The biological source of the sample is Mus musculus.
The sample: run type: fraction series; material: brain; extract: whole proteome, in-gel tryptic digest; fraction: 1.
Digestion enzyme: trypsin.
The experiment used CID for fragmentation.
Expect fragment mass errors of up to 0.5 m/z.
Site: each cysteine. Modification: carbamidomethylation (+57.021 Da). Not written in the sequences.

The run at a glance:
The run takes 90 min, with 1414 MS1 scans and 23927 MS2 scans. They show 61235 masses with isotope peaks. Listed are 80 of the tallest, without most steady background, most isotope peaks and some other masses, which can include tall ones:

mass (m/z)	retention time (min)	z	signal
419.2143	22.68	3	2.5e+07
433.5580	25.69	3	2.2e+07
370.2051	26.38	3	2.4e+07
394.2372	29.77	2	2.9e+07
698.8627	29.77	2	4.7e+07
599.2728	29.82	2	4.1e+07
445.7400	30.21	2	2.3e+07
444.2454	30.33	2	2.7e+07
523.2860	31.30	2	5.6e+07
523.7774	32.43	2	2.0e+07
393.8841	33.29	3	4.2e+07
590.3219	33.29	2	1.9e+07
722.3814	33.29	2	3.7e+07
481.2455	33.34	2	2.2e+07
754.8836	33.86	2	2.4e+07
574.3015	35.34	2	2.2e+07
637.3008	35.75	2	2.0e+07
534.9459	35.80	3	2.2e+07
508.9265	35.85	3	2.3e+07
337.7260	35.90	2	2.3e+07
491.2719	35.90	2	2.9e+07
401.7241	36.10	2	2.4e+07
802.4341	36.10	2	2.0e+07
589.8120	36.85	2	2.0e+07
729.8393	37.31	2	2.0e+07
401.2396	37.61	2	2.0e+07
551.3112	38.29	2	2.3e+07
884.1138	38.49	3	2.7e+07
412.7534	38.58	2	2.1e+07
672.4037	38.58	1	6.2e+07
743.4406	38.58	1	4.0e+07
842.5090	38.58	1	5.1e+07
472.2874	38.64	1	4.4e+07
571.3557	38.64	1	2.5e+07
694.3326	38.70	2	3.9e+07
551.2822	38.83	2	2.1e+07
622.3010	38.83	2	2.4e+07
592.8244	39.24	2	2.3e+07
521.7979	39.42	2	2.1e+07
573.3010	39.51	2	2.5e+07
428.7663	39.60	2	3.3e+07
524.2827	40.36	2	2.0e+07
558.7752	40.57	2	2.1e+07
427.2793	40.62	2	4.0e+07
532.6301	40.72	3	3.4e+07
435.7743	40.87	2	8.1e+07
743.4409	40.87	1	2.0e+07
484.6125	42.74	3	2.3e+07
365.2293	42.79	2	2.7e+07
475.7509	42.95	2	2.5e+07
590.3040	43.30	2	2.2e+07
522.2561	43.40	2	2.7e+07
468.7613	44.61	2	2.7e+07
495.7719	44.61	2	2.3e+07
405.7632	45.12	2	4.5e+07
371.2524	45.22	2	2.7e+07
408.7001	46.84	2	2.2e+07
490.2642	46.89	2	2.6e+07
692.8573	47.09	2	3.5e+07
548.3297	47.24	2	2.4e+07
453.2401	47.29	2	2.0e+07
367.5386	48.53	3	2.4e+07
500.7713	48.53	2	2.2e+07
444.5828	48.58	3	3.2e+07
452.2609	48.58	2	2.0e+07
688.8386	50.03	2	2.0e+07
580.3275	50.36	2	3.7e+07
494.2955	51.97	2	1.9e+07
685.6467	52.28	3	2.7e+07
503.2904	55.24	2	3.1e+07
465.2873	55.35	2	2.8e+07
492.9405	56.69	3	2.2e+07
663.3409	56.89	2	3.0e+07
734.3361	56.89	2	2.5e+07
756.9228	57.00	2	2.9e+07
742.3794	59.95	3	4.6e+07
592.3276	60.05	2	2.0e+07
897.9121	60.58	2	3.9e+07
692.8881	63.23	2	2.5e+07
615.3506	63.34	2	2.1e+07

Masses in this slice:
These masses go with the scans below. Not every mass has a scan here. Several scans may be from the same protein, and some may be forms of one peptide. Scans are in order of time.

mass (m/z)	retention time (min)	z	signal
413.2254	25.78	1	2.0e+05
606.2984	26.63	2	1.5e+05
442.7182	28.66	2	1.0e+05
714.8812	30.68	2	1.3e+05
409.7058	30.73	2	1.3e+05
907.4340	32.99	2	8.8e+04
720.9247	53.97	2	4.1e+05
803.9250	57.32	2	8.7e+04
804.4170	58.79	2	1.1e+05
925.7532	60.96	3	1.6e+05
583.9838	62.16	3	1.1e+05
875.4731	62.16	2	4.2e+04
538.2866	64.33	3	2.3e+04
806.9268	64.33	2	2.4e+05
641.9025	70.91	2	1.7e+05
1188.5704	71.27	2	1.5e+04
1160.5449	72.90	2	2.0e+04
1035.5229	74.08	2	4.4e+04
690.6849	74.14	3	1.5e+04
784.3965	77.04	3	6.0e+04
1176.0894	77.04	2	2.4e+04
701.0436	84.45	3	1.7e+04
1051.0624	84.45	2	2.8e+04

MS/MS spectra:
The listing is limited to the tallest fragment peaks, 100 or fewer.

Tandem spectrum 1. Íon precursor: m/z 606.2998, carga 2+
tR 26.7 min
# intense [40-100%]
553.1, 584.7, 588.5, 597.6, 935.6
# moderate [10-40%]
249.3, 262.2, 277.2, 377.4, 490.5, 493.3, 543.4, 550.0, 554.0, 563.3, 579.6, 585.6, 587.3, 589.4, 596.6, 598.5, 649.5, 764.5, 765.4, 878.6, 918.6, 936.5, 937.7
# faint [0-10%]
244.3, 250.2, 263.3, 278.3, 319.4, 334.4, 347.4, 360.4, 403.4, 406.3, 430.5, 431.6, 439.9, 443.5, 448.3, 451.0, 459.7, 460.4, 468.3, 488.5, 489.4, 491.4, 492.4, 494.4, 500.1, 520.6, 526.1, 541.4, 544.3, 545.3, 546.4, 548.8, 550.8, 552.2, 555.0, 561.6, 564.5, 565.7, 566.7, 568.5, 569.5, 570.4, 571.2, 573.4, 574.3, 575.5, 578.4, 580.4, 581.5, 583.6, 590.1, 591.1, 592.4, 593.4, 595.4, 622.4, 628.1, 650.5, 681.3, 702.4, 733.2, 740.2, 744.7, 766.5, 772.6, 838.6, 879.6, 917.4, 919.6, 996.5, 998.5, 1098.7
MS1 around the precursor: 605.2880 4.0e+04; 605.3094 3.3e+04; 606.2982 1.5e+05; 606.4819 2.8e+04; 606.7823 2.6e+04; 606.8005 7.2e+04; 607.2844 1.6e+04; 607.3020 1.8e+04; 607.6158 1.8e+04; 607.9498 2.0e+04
Peak identities:
319.4: y3 +TAK
406.3: y4 +S
493.3: y5 +S
649.5: y7 +GV
764.5: y8 +N(deam)
878.6: y9 +N
935.6: y10 +G
1098.7: y11 +Y
550.0: y11²⁺
277.2: b2 +LY
334.4: b3 +G
448.3: b4 +N
563.3: b5 +N(deam)
918.6: y10-NH3
545.3: b5-H2O
702.4: b7-NH3
249.3: a2
597.6: p-H2O²⁺
494.4: y5 isotope
650.5: y7 isotope
765.4: y8 isotope
879.6: y9 isotope
919.6: y10-NH3 isotope
936.5: y10 isotope
Proposed sequence: LYGNN(deam)GVSSTAK
Probability: 99%
Not ruled out: -

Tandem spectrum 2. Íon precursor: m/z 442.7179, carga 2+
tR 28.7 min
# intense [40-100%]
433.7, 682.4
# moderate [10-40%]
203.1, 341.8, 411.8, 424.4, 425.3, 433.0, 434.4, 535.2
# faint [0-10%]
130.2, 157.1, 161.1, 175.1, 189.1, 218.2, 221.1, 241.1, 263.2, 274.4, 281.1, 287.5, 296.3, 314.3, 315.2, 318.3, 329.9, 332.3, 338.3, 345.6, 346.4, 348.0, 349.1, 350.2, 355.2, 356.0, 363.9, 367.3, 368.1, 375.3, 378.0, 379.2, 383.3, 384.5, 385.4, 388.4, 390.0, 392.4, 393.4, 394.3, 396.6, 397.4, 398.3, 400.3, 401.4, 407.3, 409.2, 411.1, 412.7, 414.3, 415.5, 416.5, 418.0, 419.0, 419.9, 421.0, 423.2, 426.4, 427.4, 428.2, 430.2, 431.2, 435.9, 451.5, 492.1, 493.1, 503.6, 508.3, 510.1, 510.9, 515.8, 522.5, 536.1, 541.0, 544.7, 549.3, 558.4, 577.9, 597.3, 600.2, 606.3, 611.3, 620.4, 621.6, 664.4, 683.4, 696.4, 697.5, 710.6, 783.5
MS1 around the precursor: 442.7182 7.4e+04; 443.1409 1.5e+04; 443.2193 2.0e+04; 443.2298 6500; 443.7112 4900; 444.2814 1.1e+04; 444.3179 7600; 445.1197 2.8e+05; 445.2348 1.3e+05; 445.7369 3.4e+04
Peak identities:
375.3: y3 +TVR
535.2: y4 +C
682.4: y5 +F
341.8: y5²⁺
203.1: b2 +TT
350.2: b3 +F
510.1: b4 +C
157.1: y1-H2O
433.7: p-H2O²⁺
536.1: y4 isotope
683.4: y5 isotope
Proposed sequence: TTFCTVR
Probability: 99%
Not ruled out: -

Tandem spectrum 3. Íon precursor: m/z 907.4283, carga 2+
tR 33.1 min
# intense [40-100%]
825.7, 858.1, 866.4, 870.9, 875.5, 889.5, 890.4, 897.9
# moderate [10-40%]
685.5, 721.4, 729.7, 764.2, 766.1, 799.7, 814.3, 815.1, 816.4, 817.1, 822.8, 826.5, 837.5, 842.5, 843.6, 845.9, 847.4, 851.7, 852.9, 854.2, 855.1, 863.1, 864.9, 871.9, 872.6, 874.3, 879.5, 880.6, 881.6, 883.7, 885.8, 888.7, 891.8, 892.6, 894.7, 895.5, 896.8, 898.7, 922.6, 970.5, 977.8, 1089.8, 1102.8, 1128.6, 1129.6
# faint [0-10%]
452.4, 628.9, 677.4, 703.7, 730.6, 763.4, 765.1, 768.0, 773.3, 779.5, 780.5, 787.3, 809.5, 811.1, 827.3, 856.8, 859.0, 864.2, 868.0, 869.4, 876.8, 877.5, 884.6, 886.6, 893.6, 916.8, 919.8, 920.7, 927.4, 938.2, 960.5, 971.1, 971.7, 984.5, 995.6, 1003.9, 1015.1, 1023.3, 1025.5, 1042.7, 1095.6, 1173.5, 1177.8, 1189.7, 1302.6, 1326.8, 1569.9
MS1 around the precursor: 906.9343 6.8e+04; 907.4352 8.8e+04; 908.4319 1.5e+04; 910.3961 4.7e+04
Peak identities: none
Proposed sequence: unknown

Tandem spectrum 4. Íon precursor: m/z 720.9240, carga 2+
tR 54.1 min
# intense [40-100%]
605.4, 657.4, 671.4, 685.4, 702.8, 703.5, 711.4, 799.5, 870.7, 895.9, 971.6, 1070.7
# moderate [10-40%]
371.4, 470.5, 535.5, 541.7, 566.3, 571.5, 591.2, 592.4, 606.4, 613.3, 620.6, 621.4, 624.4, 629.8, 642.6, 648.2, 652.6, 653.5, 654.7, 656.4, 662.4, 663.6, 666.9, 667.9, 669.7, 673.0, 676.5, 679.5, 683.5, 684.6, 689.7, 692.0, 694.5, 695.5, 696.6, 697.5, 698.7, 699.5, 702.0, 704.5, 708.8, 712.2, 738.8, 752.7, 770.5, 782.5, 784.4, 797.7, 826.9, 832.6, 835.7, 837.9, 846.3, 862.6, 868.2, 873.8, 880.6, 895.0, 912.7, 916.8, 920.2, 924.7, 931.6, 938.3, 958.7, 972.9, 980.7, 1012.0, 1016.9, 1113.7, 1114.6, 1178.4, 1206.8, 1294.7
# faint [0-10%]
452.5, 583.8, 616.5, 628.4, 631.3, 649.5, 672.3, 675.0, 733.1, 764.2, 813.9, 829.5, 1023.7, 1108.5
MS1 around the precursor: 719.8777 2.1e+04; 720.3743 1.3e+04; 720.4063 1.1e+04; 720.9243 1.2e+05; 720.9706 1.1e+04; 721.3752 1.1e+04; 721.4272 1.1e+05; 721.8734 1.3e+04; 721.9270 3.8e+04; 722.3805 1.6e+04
Peak identities:
671.4: y6
799.5: y7 +Q
870.7: y8 +A
971.6: y9 +T
1070.7: y10 +V
371.4: b4
571.5: b6 +VT
770.5: b8 +AQ
980.7: b10 +PL
1294.7: b13 +NTV
782.5: y7-NH3
624.4: b7-H2O
672.3: y6 isotope
Proposed sequence: SGLIVTAQPLNTVK
Probability: 99%
Not ruled out: -

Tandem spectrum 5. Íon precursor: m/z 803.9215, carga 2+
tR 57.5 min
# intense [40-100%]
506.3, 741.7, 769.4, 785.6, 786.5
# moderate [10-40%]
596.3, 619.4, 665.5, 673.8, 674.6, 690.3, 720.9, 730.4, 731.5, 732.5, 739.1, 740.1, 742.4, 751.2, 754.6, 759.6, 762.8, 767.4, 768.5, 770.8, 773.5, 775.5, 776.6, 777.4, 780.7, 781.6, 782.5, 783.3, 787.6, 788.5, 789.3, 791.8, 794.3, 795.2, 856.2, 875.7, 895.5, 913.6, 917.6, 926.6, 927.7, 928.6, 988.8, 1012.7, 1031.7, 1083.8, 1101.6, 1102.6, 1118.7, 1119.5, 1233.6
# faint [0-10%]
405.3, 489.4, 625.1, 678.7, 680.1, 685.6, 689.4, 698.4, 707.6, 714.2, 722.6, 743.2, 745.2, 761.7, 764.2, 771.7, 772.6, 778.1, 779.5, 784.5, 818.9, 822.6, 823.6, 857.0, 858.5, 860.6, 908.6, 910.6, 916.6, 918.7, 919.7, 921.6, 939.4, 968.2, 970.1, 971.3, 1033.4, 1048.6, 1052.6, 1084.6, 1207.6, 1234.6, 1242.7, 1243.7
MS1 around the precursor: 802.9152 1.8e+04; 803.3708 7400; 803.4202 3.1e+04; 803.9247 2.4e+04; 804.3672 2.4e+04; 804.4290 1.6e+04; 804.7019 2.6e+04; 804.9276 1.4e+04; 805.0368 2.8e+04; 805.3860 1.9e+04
Peak identities:
405.3: y3 +TER
506.3: y4 +T
619.4: y5 +I
732.5: y6 +I
860.6: y7 +Q
917.6: y8 +G
1031.7: y9 +N
1118.7: y10 +S
1233.6: y11 +D
673.8: y12²⁺ +I
489.4: b4
690.3: b6 +SN
730.4: y13²⁺ or b7-NH3
1101.6: b10 or y10-NH3
918.7: y8 isotope
1119.5: y10 isotope
1234.6: y11 isotope
Proposed sequence: FLIDSNGQIITTER
Probability: 99%
Not ruled out: -

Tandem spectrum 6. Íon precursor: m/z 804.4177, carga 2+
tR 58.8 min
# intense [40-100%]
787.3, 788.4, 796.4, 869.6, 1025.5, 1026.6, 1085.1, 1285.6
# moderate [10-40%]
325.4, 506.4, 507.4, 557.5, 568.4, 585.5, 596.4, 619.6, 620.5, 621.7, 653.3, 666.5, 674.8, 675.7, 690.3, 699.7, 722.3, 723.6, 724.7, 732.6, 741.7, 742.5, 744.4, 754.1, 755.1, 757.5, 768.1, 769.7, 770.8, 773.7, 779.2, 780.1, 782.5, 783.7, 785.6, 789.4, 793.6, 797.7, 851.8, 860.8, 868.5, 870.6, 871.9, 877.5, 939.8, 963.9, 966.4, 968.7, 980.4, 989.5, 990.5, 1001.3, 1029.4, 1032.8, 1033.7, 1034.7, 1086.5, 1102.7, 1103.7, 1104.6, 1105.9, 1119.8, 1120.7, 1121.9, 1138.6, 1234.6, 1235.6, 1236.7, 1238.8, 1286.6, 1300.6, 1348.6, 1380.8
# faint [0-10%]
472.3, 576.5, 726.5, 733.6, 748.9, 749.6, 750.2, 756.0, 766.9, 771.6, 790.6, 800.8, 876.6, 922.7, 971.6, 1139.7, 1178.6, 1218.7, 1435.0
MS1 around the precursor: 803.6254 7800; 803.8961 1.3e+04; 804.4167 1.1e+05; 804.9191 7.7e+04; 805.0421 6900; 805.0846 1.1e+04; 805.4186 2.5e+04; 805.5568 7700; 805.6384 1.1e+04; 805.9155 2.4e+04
Peak identities:
506.4: y4
732.6: y6 +II
1234.6: y11
576.5: b5
989.5: b9
971.6: b9-H2O
507.4: y4 isotope
Proposed sequence: FLIDSN(deam)GQIITTER
Probability: 70%
Not ruled out: FLIDSNGQ(deam)IITTER (5%)

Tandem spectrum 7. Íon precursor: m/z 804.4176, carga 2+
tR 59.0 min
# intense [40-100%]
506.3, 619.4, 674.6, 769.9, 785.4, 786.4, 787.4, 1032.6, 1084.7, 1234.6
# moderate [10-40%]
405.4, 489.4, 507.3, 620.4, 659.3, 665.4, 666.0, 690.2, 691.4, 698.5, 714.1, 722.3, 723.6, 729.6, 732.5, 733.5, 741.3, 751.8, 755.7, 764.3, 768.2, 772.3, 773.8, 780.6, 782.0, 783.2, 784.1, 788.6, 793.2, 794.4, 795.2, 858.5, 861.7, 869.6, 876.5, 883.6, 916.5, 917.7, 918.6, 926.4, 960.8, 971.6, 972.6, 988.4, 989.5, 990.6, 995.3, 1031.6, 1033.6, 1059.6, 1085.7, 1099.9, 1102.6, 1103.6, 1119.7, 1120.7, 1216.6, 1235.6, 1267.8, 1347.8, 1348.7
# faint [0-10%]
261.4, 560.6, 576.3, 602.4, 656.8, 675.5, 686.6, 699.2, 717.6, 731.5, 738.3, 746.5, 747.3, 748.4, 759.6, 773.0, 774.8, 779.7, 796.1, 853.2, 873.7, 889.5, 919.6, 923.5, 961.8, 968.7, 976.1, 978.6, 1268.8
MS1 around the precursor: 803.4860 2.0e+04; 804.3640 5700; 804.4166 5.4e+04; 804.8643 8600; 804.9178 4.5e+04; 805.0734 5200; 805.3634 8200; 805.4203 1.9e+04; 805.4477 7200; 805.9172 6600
Relative to scan 5, the neutral mass is about 0.99 Da heavier. Shared peaks include scan 5's b4, y3, y4, y5 and y6.
Peak identities:
405.4: y3 +TER
506.3: y4 +T
619.4: y5 +I
732.5: y6 +I
1032.6: y9 +N(deam)GQ
1119.7: y10 +S
1234.6: y11 +D
1347.8: y12 +I
674.6: y12²⁺
489.4: b4
576.3: b5 +S
691.4: b6 +N(deam)
748.4: b7 +G
876.5: b8 +Q
989.5: b9 +I
1102.6: b10 +I
1216.6: y11-H2O
858.5: b8-H2O
971.6: b9-H2O
795.2: p-H2O²⁺
507.3: y4 isotope
620.4: y5 isotope
733.5: y6 isotope
990.6: b9 isotope
1033.6: y9 isotope
1103.6: b10 isotope
1120.7: y10 isotope
1235.6: y11 isotope
1348.7: y12 isotope
Proposed sequence: FLIDSN(deam)GQIITTER
Probability: 85%
Not ruled out: FLIDSNGQ(deam)IITTER (15%)

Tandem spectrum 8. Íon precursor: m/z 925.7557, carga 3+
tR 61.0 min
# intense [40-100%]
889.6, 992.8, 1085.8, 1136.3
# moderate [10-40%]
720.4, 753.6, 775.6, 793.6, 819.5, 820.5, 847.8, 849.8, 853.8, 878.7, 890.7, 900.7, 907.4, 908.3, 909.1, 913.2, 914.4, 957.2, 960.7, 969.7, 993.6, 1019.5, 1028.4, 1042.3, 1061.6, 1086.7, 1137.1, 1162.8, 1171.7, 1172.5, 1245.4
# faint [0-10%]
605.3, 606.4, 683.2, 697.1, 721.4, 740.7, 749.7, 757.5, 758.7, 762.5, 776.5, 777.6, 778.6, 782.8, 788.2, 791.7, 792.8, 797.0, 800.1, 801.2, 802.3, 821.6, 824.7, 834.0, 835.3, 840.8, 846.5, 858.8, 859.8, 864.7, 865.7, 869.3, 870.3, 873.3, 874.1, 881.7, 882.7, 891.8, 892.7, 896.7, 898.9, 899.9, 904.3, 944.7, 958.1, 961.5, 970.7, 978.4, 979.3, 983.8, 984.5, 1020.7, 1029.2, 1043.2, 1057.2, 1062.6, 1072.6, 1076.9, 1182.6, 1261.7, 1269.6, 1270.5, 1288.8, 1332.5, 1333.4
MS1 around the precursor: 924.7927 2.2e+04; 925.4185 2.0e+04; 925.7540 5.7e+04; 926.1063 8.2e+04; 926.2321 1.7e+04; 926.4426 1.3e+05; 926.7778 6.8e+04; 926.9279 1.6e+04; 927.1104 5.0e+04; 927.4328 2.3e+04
Peak identities:
605.3: y6
720.4: y7 +D
819.5: y8 +V
1019.5: y10 +SI
1182.6: y11 +Y
1269.6: y12 +S
753.6: b14²⁺
878.7: b16²⁺ +SY
1028.4: b19²⁺ +SIV
1085.8: b20²⁺ +D
907.4: b8-NH3
1061.6: b10-NH3
913.2: b17-H2O²⁺
969.7: b18-H2O²⁺
606.4: y6 isotope
721.4: y7 isotope
820.5: y8 isotope
1020.7: y10 isotope
1062.6: b10-NH3 isotope
1270.5: y12 isotope
Proposed sequence: AFAFDKDEGPNAEISYSIVDGNDDGK as its M+1 isotope
Probability: 55%
Not ruled out: -

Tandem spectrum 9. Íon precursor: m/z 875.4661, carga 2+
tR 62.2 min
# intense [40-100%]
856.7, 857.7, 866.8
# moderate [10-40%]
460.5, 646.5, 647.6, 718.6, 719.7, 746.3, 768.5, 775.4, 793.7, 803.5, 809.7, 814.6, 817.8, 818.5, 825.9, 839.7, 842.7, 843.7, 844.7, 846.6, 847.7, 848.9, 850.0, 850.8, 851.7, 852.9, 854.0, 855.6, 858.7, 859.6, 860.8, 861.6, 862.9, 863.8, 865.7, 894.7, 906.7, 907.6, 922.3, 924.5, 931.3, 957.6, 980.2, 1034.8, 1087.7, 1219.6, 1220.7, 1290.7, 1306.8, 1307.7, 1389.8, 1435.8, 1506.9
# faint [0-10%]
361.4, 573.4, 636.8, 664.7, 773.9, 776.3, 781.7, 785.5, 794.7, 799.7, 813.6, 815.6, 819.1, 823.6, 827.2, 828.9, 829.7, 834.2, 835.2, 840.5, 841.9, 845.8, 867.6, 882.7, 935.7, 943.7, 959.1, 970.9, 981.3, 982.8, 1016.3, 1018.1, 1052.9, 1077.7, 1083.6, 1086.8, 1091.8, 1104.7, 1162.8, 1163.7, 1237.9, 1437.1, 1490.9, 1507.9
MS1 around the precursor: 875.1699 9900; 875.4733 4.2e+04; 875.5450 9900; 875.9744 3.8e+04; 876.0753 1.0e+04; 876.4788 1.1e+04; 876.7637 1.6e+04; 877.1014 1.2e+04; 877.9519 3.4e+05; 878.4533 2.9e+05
Peak identities:
361.4: y3 +TLK
460.5: y4 +V
646.5: y6 +SV
793.7: y7 +F
906.7: y8 +L
1034.8: y9 +Q
1162.8: y10 +Q
1219.6: y11 +G
1306.8: y12 +S
1435.8: y13 +E
718.6: y13²⁺
1506.9: y14 +A
957.6: b9
1104.7: b10 +F
1290.7: b12 +SV
1389.8: b13 +V
1490.9: b14 +T
866.8: p-H2O²⁺
794.7: y7 isotope
1220.7: y11 isotope
1307.7: y12 isotope
1507.9: y14 isotope
Proposed sequence: DKAESGQQLFSVVTLK
Probability: 90%
Not ruled out: -

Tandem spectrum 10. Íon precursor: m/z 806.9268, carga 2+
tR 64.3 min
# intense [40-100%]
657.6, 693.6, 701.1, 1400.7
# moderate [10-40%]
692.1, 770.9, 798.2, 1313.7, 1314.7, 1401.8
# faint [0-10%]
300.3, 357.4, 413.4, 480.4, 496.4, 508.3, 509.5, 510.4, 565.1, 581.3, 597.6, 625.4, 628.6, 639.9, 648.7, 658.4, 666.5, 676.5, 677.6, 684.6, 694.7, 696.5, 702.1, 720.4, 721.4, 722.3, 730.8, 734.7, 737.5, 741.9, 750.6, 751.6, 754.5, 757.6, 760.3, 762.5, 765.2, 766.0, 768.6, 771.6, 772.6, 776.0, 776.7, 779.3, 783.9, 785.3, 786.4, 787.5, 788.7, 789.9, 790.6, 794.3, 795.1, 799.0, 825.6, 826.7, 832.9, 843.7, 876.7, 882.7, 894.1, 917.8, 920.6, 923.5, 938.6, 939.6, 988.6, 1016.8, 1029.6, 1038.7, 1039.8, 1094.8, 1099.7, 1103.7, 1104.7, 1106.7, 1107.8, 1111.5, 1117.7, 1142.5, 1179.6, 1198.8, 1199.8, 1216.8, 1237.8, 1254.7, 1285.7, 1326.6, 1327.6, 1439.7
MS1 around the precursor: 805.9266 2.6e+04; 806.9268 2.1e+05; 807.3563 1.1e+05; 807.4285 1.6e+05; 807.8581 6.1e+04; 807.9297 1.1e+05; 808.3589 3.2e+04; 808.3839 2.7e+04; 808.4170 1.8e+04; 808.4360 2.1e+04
Peak identities:
496.4: y4
696.5: y6 +VT
825.6: y7 +E
1103.7: y9 +DY
1216.8: y10 +L
1313.7: y11 +P
657.6: y11²⁺
1400.7: y12 +S
701.1: y12²⁺
300.3: b3 +VIS
625.4: b6 +PLD
1117.7: b10
1198.8: y10-H2O
692.1: y12-H2O²⁺
1099.7: b10-H2O
798.2: p-H2O²⁺
826.7: y7 isotope
1104.7: y9 isotope
1314.7: y11 isotope
1401.8: y12 isotope
Proposed sequence: VISPLDYEVTSVYK
Probability: 99%
Not ruled out: -

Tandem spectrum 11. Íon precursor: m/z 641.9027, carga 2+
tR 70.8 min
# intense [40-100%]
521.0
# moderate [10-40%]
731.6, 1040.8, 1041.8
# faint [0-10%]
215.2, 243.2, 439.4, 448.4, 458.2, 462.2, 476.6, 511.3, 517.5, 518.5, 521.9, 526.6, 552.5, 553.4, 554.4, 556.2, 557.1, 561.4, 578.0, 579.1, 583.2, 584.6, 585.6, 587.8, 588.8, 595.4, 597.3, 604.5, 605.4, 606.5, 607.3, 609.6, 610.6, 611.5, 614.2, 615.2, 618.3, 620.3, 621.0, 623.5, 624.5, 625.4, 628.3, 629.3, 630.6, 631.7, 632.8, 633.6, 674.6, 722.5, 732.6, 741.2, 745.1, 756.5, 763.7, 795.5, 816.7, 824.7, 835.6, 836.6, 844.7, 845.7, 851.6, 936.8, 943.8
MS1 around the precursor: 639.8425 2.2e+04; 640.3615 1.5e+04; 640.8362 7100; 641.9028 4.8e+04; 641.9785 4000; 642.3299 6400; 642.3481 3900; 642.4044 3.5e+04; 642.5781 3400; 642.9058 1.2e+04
Peak identities:
448.4: y4
561.4: y5 +I
731.6: y7 +GI
844.7: y8 +L
1040.8: y10 +PV
521.0: y10²⁺
585.6: y11²⁺ +E
243.2: b2 +IE
552.5: b5 +PVL
722.5: b7 +GI
835.6: b8 +I
553.4: b5 isotope
732.6: y7 isotope
836.6: b8 isotope
845.7: y8 isotope
1041.8: y10 isotope
Proposed sequence: IEPVLGIITISK
Probability: 99%
Not ruled out: -

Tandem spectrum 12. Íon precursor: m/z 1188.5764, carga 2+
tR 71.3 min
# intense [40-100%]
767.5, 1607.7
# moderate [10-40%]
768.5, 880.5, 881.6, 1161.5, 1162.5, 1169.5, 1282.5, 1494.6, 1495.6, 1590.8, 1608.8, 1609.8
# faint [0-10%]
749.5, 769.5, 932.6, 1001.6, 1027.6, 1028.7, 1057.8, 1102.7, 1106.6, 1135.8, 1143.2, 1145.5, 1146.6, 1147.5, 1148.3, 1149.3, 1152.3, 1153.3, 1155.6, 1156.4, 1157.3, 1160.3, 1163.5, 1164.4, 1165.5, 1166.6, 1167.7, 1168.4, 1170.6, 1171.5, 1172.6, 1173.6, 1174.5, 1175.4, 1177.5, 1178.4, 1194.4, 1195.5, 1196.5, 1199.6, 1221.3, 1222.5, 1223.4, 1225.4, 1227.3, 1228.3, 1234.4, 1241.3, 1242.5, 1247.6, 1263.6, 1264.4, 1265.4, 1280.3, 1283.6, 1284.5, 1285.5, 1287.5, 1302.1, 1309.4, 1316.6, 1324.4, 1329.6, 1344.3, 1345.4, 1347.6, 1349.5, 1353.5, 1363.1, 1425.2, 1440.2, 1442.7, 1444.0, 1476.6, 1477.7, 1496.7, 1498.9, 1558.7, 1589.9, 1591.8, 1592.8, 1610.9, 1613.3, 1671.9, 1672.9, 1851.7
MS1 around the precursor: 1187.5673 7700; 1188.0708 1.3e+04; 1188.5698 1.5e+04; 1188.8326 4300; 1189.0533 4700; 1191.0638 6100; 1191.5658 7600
Peak identities:
767.5: y7
880.5: y8 +I
1027.6: y9 +F
1282.5: y12 +SPA
1442.7: y13 +C
1671.9: y15 +ND
932.6: b8
1347.6: b12
1494.6: b13 +F
1607.7: b14 +I
749.5: y7-H2O
1161.5: b10-H2O
1162.5: b10-NH3
1329.6: b12-H2O
1477.7: b13-NH3
1589.9: b14-H2O
1590.8: b14-NH3
768.5: y7 isotope
881.6: y8 isotope
1028.7: y9 isotope
1163.5: b10-NH3 isotope
1283.6: y12 isotope
1495.6: b13 isotope
1591.8: b14-NH3 isotope
1608.8: b14 isotope
Proposed sequence: IFLDDVNDCSPAFIPSSYSVK as its M+2 isotope
Probability: 90%
Not ruled out: -

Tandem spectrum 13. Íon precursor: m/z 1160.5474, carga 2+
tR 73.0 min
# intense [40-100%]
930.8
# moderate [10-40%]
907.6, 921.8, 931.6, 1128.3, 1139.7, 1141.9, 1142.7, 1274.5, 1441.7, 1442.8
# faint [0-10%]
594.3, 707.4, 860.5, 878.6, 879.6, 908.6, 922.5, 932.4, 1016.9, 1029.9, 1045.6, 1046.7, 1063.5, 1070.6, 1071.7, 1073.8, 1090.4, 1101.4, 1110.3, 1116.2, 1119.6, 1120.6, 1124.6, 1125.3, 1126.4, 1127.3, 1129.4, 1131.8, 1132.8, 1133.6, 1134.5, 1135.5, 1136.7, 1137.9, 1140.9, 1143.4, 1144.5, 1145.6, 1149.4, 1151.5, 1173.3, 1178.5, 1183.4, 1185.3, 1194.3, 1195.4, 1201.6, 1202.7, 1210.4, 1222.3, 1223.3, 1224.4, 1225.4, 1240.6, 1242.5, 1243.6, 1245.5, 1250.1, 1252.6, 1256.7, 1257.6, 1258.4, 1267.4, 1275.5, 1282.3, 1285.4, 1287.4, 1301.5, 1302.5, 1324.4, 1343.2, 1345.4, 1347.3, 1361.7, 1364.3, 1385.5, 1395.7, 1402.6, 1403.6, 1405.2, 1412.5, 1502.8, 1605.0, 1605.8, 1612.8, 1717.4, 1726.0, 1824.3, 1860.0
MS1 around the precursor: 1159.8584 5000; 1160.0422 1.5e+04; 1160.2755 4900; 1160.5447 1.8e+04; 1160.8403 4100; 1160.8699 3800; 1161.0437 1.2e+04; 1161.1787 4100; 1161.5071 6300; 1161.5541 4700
Peak identities:
594.3: y5
707.4: y6 +I
907.6: y8 +SI
1070.6: y9 +Y
1256.7: y11 +VS
1441.7: y13 +GQ
1605.0: y14 +Y
1860.0: y17 +PGT
930.8: y17²⁺
878.6: b9
1063.5: b11 +GQ
1412.5: b14 +VSY
1612.8: b16 +SI
1726.0: b17 +I
1139.7: y10-H2O
921.8: y17-H2O²⁺
860.5: b9-H2O
1045.6: b11-H2O
1145.6: b12-NH3
1395.7: b14-NH3
879.6: b9 isotope
908.6: y8 isotope
1071.7: y9 isotope
1257.6: y11 isotope
1442.8: y13 isotope
1605.8: y14 isotope
Proposed sequence: ATDGDPGTYGQVSYSIINDFAK as its M+1 isotope
Probability: 99%
Not ruled out: -

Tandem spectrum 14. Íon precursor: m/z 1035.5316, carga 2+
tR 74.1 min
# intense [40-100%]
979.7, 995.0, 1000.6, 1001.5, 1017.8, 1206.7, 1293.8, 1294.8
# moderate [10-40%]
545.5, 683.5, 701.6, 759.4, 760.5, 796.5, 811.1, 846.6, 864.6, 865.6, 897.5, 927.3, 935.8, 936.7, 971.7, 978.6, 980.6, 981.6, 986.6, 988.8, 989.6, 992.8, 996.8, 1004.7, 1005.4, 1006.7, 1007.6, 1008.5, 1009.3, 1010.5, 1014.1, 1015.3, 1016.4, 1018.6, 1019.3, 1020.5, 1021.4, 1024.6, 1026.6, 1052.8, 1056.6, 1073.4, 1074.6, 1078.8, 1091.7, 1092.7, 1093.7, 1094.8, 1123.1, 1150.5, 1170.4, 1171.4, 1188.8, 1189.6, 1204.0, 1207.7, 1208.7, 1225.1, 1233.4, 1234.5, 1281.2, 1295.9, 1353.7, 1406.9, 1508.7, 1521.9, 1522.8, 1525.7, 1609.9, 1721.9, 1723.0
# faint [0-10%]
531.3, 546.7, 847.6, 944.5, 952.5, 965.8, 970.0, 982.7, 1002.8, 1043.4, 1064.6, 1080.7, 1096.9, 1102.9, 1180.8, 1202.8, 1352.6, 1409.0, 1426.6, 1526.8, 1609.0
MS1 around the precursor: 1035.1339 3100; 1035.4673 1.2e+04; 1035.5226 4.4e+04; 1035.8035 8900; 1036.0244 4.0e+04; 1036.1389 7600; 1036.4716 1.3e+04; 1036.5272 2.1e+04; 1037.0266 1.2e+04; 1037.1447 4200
Peak identities:
545.5: y5
701.6: y7 +GV
864.6: y8 +Y
979.7: y9 +D
1293.8: y12 +SNI
1406.9: y13 +L
1521.9: y14 +D
1609.0: y15 +S
935.8: y17²⁺ +FN
978.6: b9
1091.7: b10 +I
1525.7: b14
683.5: y7-H2O
1188.8: y11-H2O
531.3: b5-H2O
759.4: b7-H2O
1609.9: b15-NH3
1721.9: b16-H2O
846.6: y8-H2O or b8-H2O
1206.7: y11 or b11
1026.6: p-H2O²⁺
546.7: y5 isotope
865.6: y8 isotope
980.6: y9 isotope
1294.8: y12 isotope
1522.8: y14 isotope
1526.8: b14 isotope
Proposed sequence: EAFNSDLSNIDYGVTILAK
Probability: 90%
Not ruled out: -

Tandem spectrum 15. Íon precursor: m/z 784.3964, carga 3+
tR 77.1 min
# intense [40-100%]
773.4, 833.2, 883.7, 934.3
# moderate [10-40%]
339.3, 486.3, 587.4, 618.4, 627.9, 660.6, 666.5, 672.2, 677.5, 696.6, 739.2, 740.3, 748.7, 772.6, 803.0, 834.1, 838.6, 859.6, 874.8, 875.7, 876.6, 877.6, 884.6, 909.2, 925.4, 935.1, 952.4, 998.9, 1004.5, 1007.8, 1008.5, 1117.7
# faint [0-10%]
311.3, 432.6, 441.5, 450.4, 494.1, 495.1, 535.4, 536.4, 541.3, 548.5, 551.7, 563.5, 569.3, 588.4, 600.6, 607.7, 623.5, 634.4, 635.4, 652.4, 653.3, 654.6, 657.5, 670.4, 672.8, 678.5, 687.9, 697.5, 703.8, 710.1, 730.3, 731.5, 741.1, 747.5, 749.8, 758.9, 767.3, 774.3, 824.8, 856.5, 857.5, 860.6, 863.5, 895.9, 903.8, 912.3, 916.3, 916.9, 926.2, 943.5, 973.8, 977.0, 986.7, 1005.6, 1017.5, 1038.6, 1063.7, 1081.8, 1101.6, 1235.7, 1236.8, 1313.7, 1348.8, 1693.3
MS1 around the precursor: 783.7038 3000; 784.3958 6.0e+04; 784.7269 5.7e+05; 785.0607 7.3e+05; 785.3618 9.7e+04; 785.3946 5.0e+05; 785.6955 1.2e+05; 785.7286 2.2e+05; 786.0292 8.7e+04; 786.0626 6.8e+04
Peak identities:
535.4: y5
634.4: y6 +V
747.5: y7 +I
875.7: y8 +Q
1038.6: y9 +Y
569.3: y10²⁺ +V
895.9: y16²⁺
1101.6: b11
607.7: b12²⁺ +L
1313.7: b13 +V
657.5: b13²⁺
739.2: b14²⁺ +Y
803.0: b15²⁺ +Q
859.6: b16²⁺ +I
909.2: b17²⁺ +V
Proposed sequence: ATDADSNQNALLVYQIVESTAK
Probability: 90%
Not ruled out: -

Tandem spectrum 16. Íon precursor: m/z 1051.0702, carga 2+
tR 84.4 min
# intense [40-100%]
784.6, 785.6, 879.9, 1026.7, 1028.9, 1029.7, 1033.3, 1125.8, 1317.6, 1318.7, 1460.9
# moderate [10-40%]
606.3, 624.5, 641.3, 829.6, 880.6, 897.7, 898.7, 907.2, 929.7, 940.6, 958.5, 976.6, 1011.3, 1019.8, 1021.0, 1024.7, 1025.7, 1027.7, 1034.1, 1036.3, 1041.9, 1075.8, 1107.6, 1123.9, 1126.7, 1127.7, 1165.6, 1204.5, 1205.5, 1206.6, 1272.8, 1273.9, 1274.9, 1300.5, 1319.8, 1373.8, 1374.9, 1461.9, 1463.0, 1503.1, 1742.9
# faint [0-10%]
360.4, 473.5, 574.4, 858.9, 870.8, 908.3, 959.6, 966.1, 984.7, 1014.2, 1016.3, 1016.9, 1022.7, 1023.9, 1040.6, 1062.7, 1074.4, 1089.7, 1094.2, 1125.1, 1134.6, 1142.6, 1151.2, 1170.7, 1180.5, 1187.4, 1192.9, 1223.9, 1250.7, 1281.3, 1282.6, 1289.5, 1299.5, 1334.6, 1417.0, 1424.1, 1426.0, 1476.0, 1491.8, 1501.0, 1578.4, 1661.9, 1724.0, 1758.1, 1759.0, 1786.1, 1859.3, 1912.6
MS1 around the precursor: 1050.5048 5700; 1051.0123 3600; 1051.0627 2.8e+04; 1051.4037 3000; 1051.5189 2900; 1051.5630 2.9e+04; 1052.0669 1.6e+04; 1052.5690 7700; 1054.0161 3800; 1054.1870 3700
Peak identities:
360.4: y3 +VNK
473.5: y4 +I
574.4: y5 +T
784.6: y7 +PI
897.7: y8 +L
1026.7: y9 +E
1125.8: y10 +V
1272.8: y11 +F
1373.8: y12 +T
1460.9: y13 +S
1758.1: y16 +PSL
879.9: y16²⁺
641.3: b7
829.6: b9 +ST
976.6: b10 +F
1204.5: b12 +VE
1317.6: b13 +L
880.6: y8-NH3
958.5: b10-H2O
1724.0: b17-H2O
785.6: y7 isotope
898.7: y8 isotope
959.6: b10-H2O isotope
1027.7: y9 isotope
1126.7: y10 isotope
1273.9: y11 isotope
1318.7: b13 isotope
1374.9: y12 isotope
1461.9: y13 isotope
1759.0: y16 isotope
Proposed sequence: DGGNPSLSTFVELPITIVNK
Probability: 90%
Not ruled out: -

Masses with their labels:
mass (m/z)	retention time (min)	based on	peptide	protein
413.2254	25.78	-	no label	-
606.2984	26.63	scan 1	LYGNN(deam)GVSSTAK	Fat3
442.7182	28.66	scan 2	TTFCTVR	Fat3
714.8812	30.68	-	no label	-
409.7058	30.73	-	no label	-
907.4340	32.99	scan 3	no label	-
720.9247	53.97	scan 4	SGLIVTAQPLNTVK	Fat3
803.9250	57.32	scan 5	FLIDSNGQIITTER	Fat3
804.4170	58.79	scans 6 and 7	FLIDSN(deam)GQIITTER (site uncertain)	Fat3
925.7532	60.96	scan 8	AFAFDKDEGPNAEISYSIVDGNDDGK as its M+1 isotope (uncertain)	Fat3, if the peptide is right
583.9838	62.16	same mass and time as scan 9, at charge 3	DKAESGQQLFSVVTLK	Fat3
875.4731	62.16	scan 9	DKAESGQQLFSVVTLK	Fat3
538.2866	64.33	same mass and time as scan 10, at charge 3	VISPLDYEVTSVYK	Fat3
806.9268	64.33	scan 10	VISPLDYEVTSVYK	Fat3
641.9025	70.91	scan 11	IEPVLGIITISK	Fat3
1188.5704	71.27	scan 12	IFLDDVNDCSPAFIPSSYSVK as its M+2 isotope	Fat3
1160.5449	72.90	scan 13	ATDGDPGTYGQVSYSIINDFAK as its M+1 isotope	Fat3
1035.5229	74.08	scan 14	EAFNSDLSNIDYGVTILAK	Fat3
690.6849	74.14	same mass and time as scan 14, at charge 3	EAFNSDLSNIDYGVTILAK	Fat3
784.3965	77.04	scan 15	ATDADSNQNALLVYQIVESTAK	Fat3
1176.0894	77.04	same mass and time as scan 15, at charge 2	ATDADSNQNALLVYQIVESTAK	Fat3
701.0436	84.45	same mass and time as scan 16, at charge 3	DGGNPSLSTFVELPITIVNK	Fat3
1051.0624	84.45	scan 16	DGGNPSLSTFVELPITIVNK	Fat3

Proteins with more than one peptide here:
- Scans 1, 2, 4, 5, 7, 9, 10, 11, 12, 13, 14, 15 and 16: 12 peptides of Protocadherin Fat 3 (Fat3, Q8BNA6). These scans cover residues 239-250, 425-438, 907-943, 1615-1626, 1799-1820, 2142-2180, 2241-2254, 2519-2540, 2543-2556 and 2580-2586 of its 4555 residues. Scans 6 and 8 may belong here too.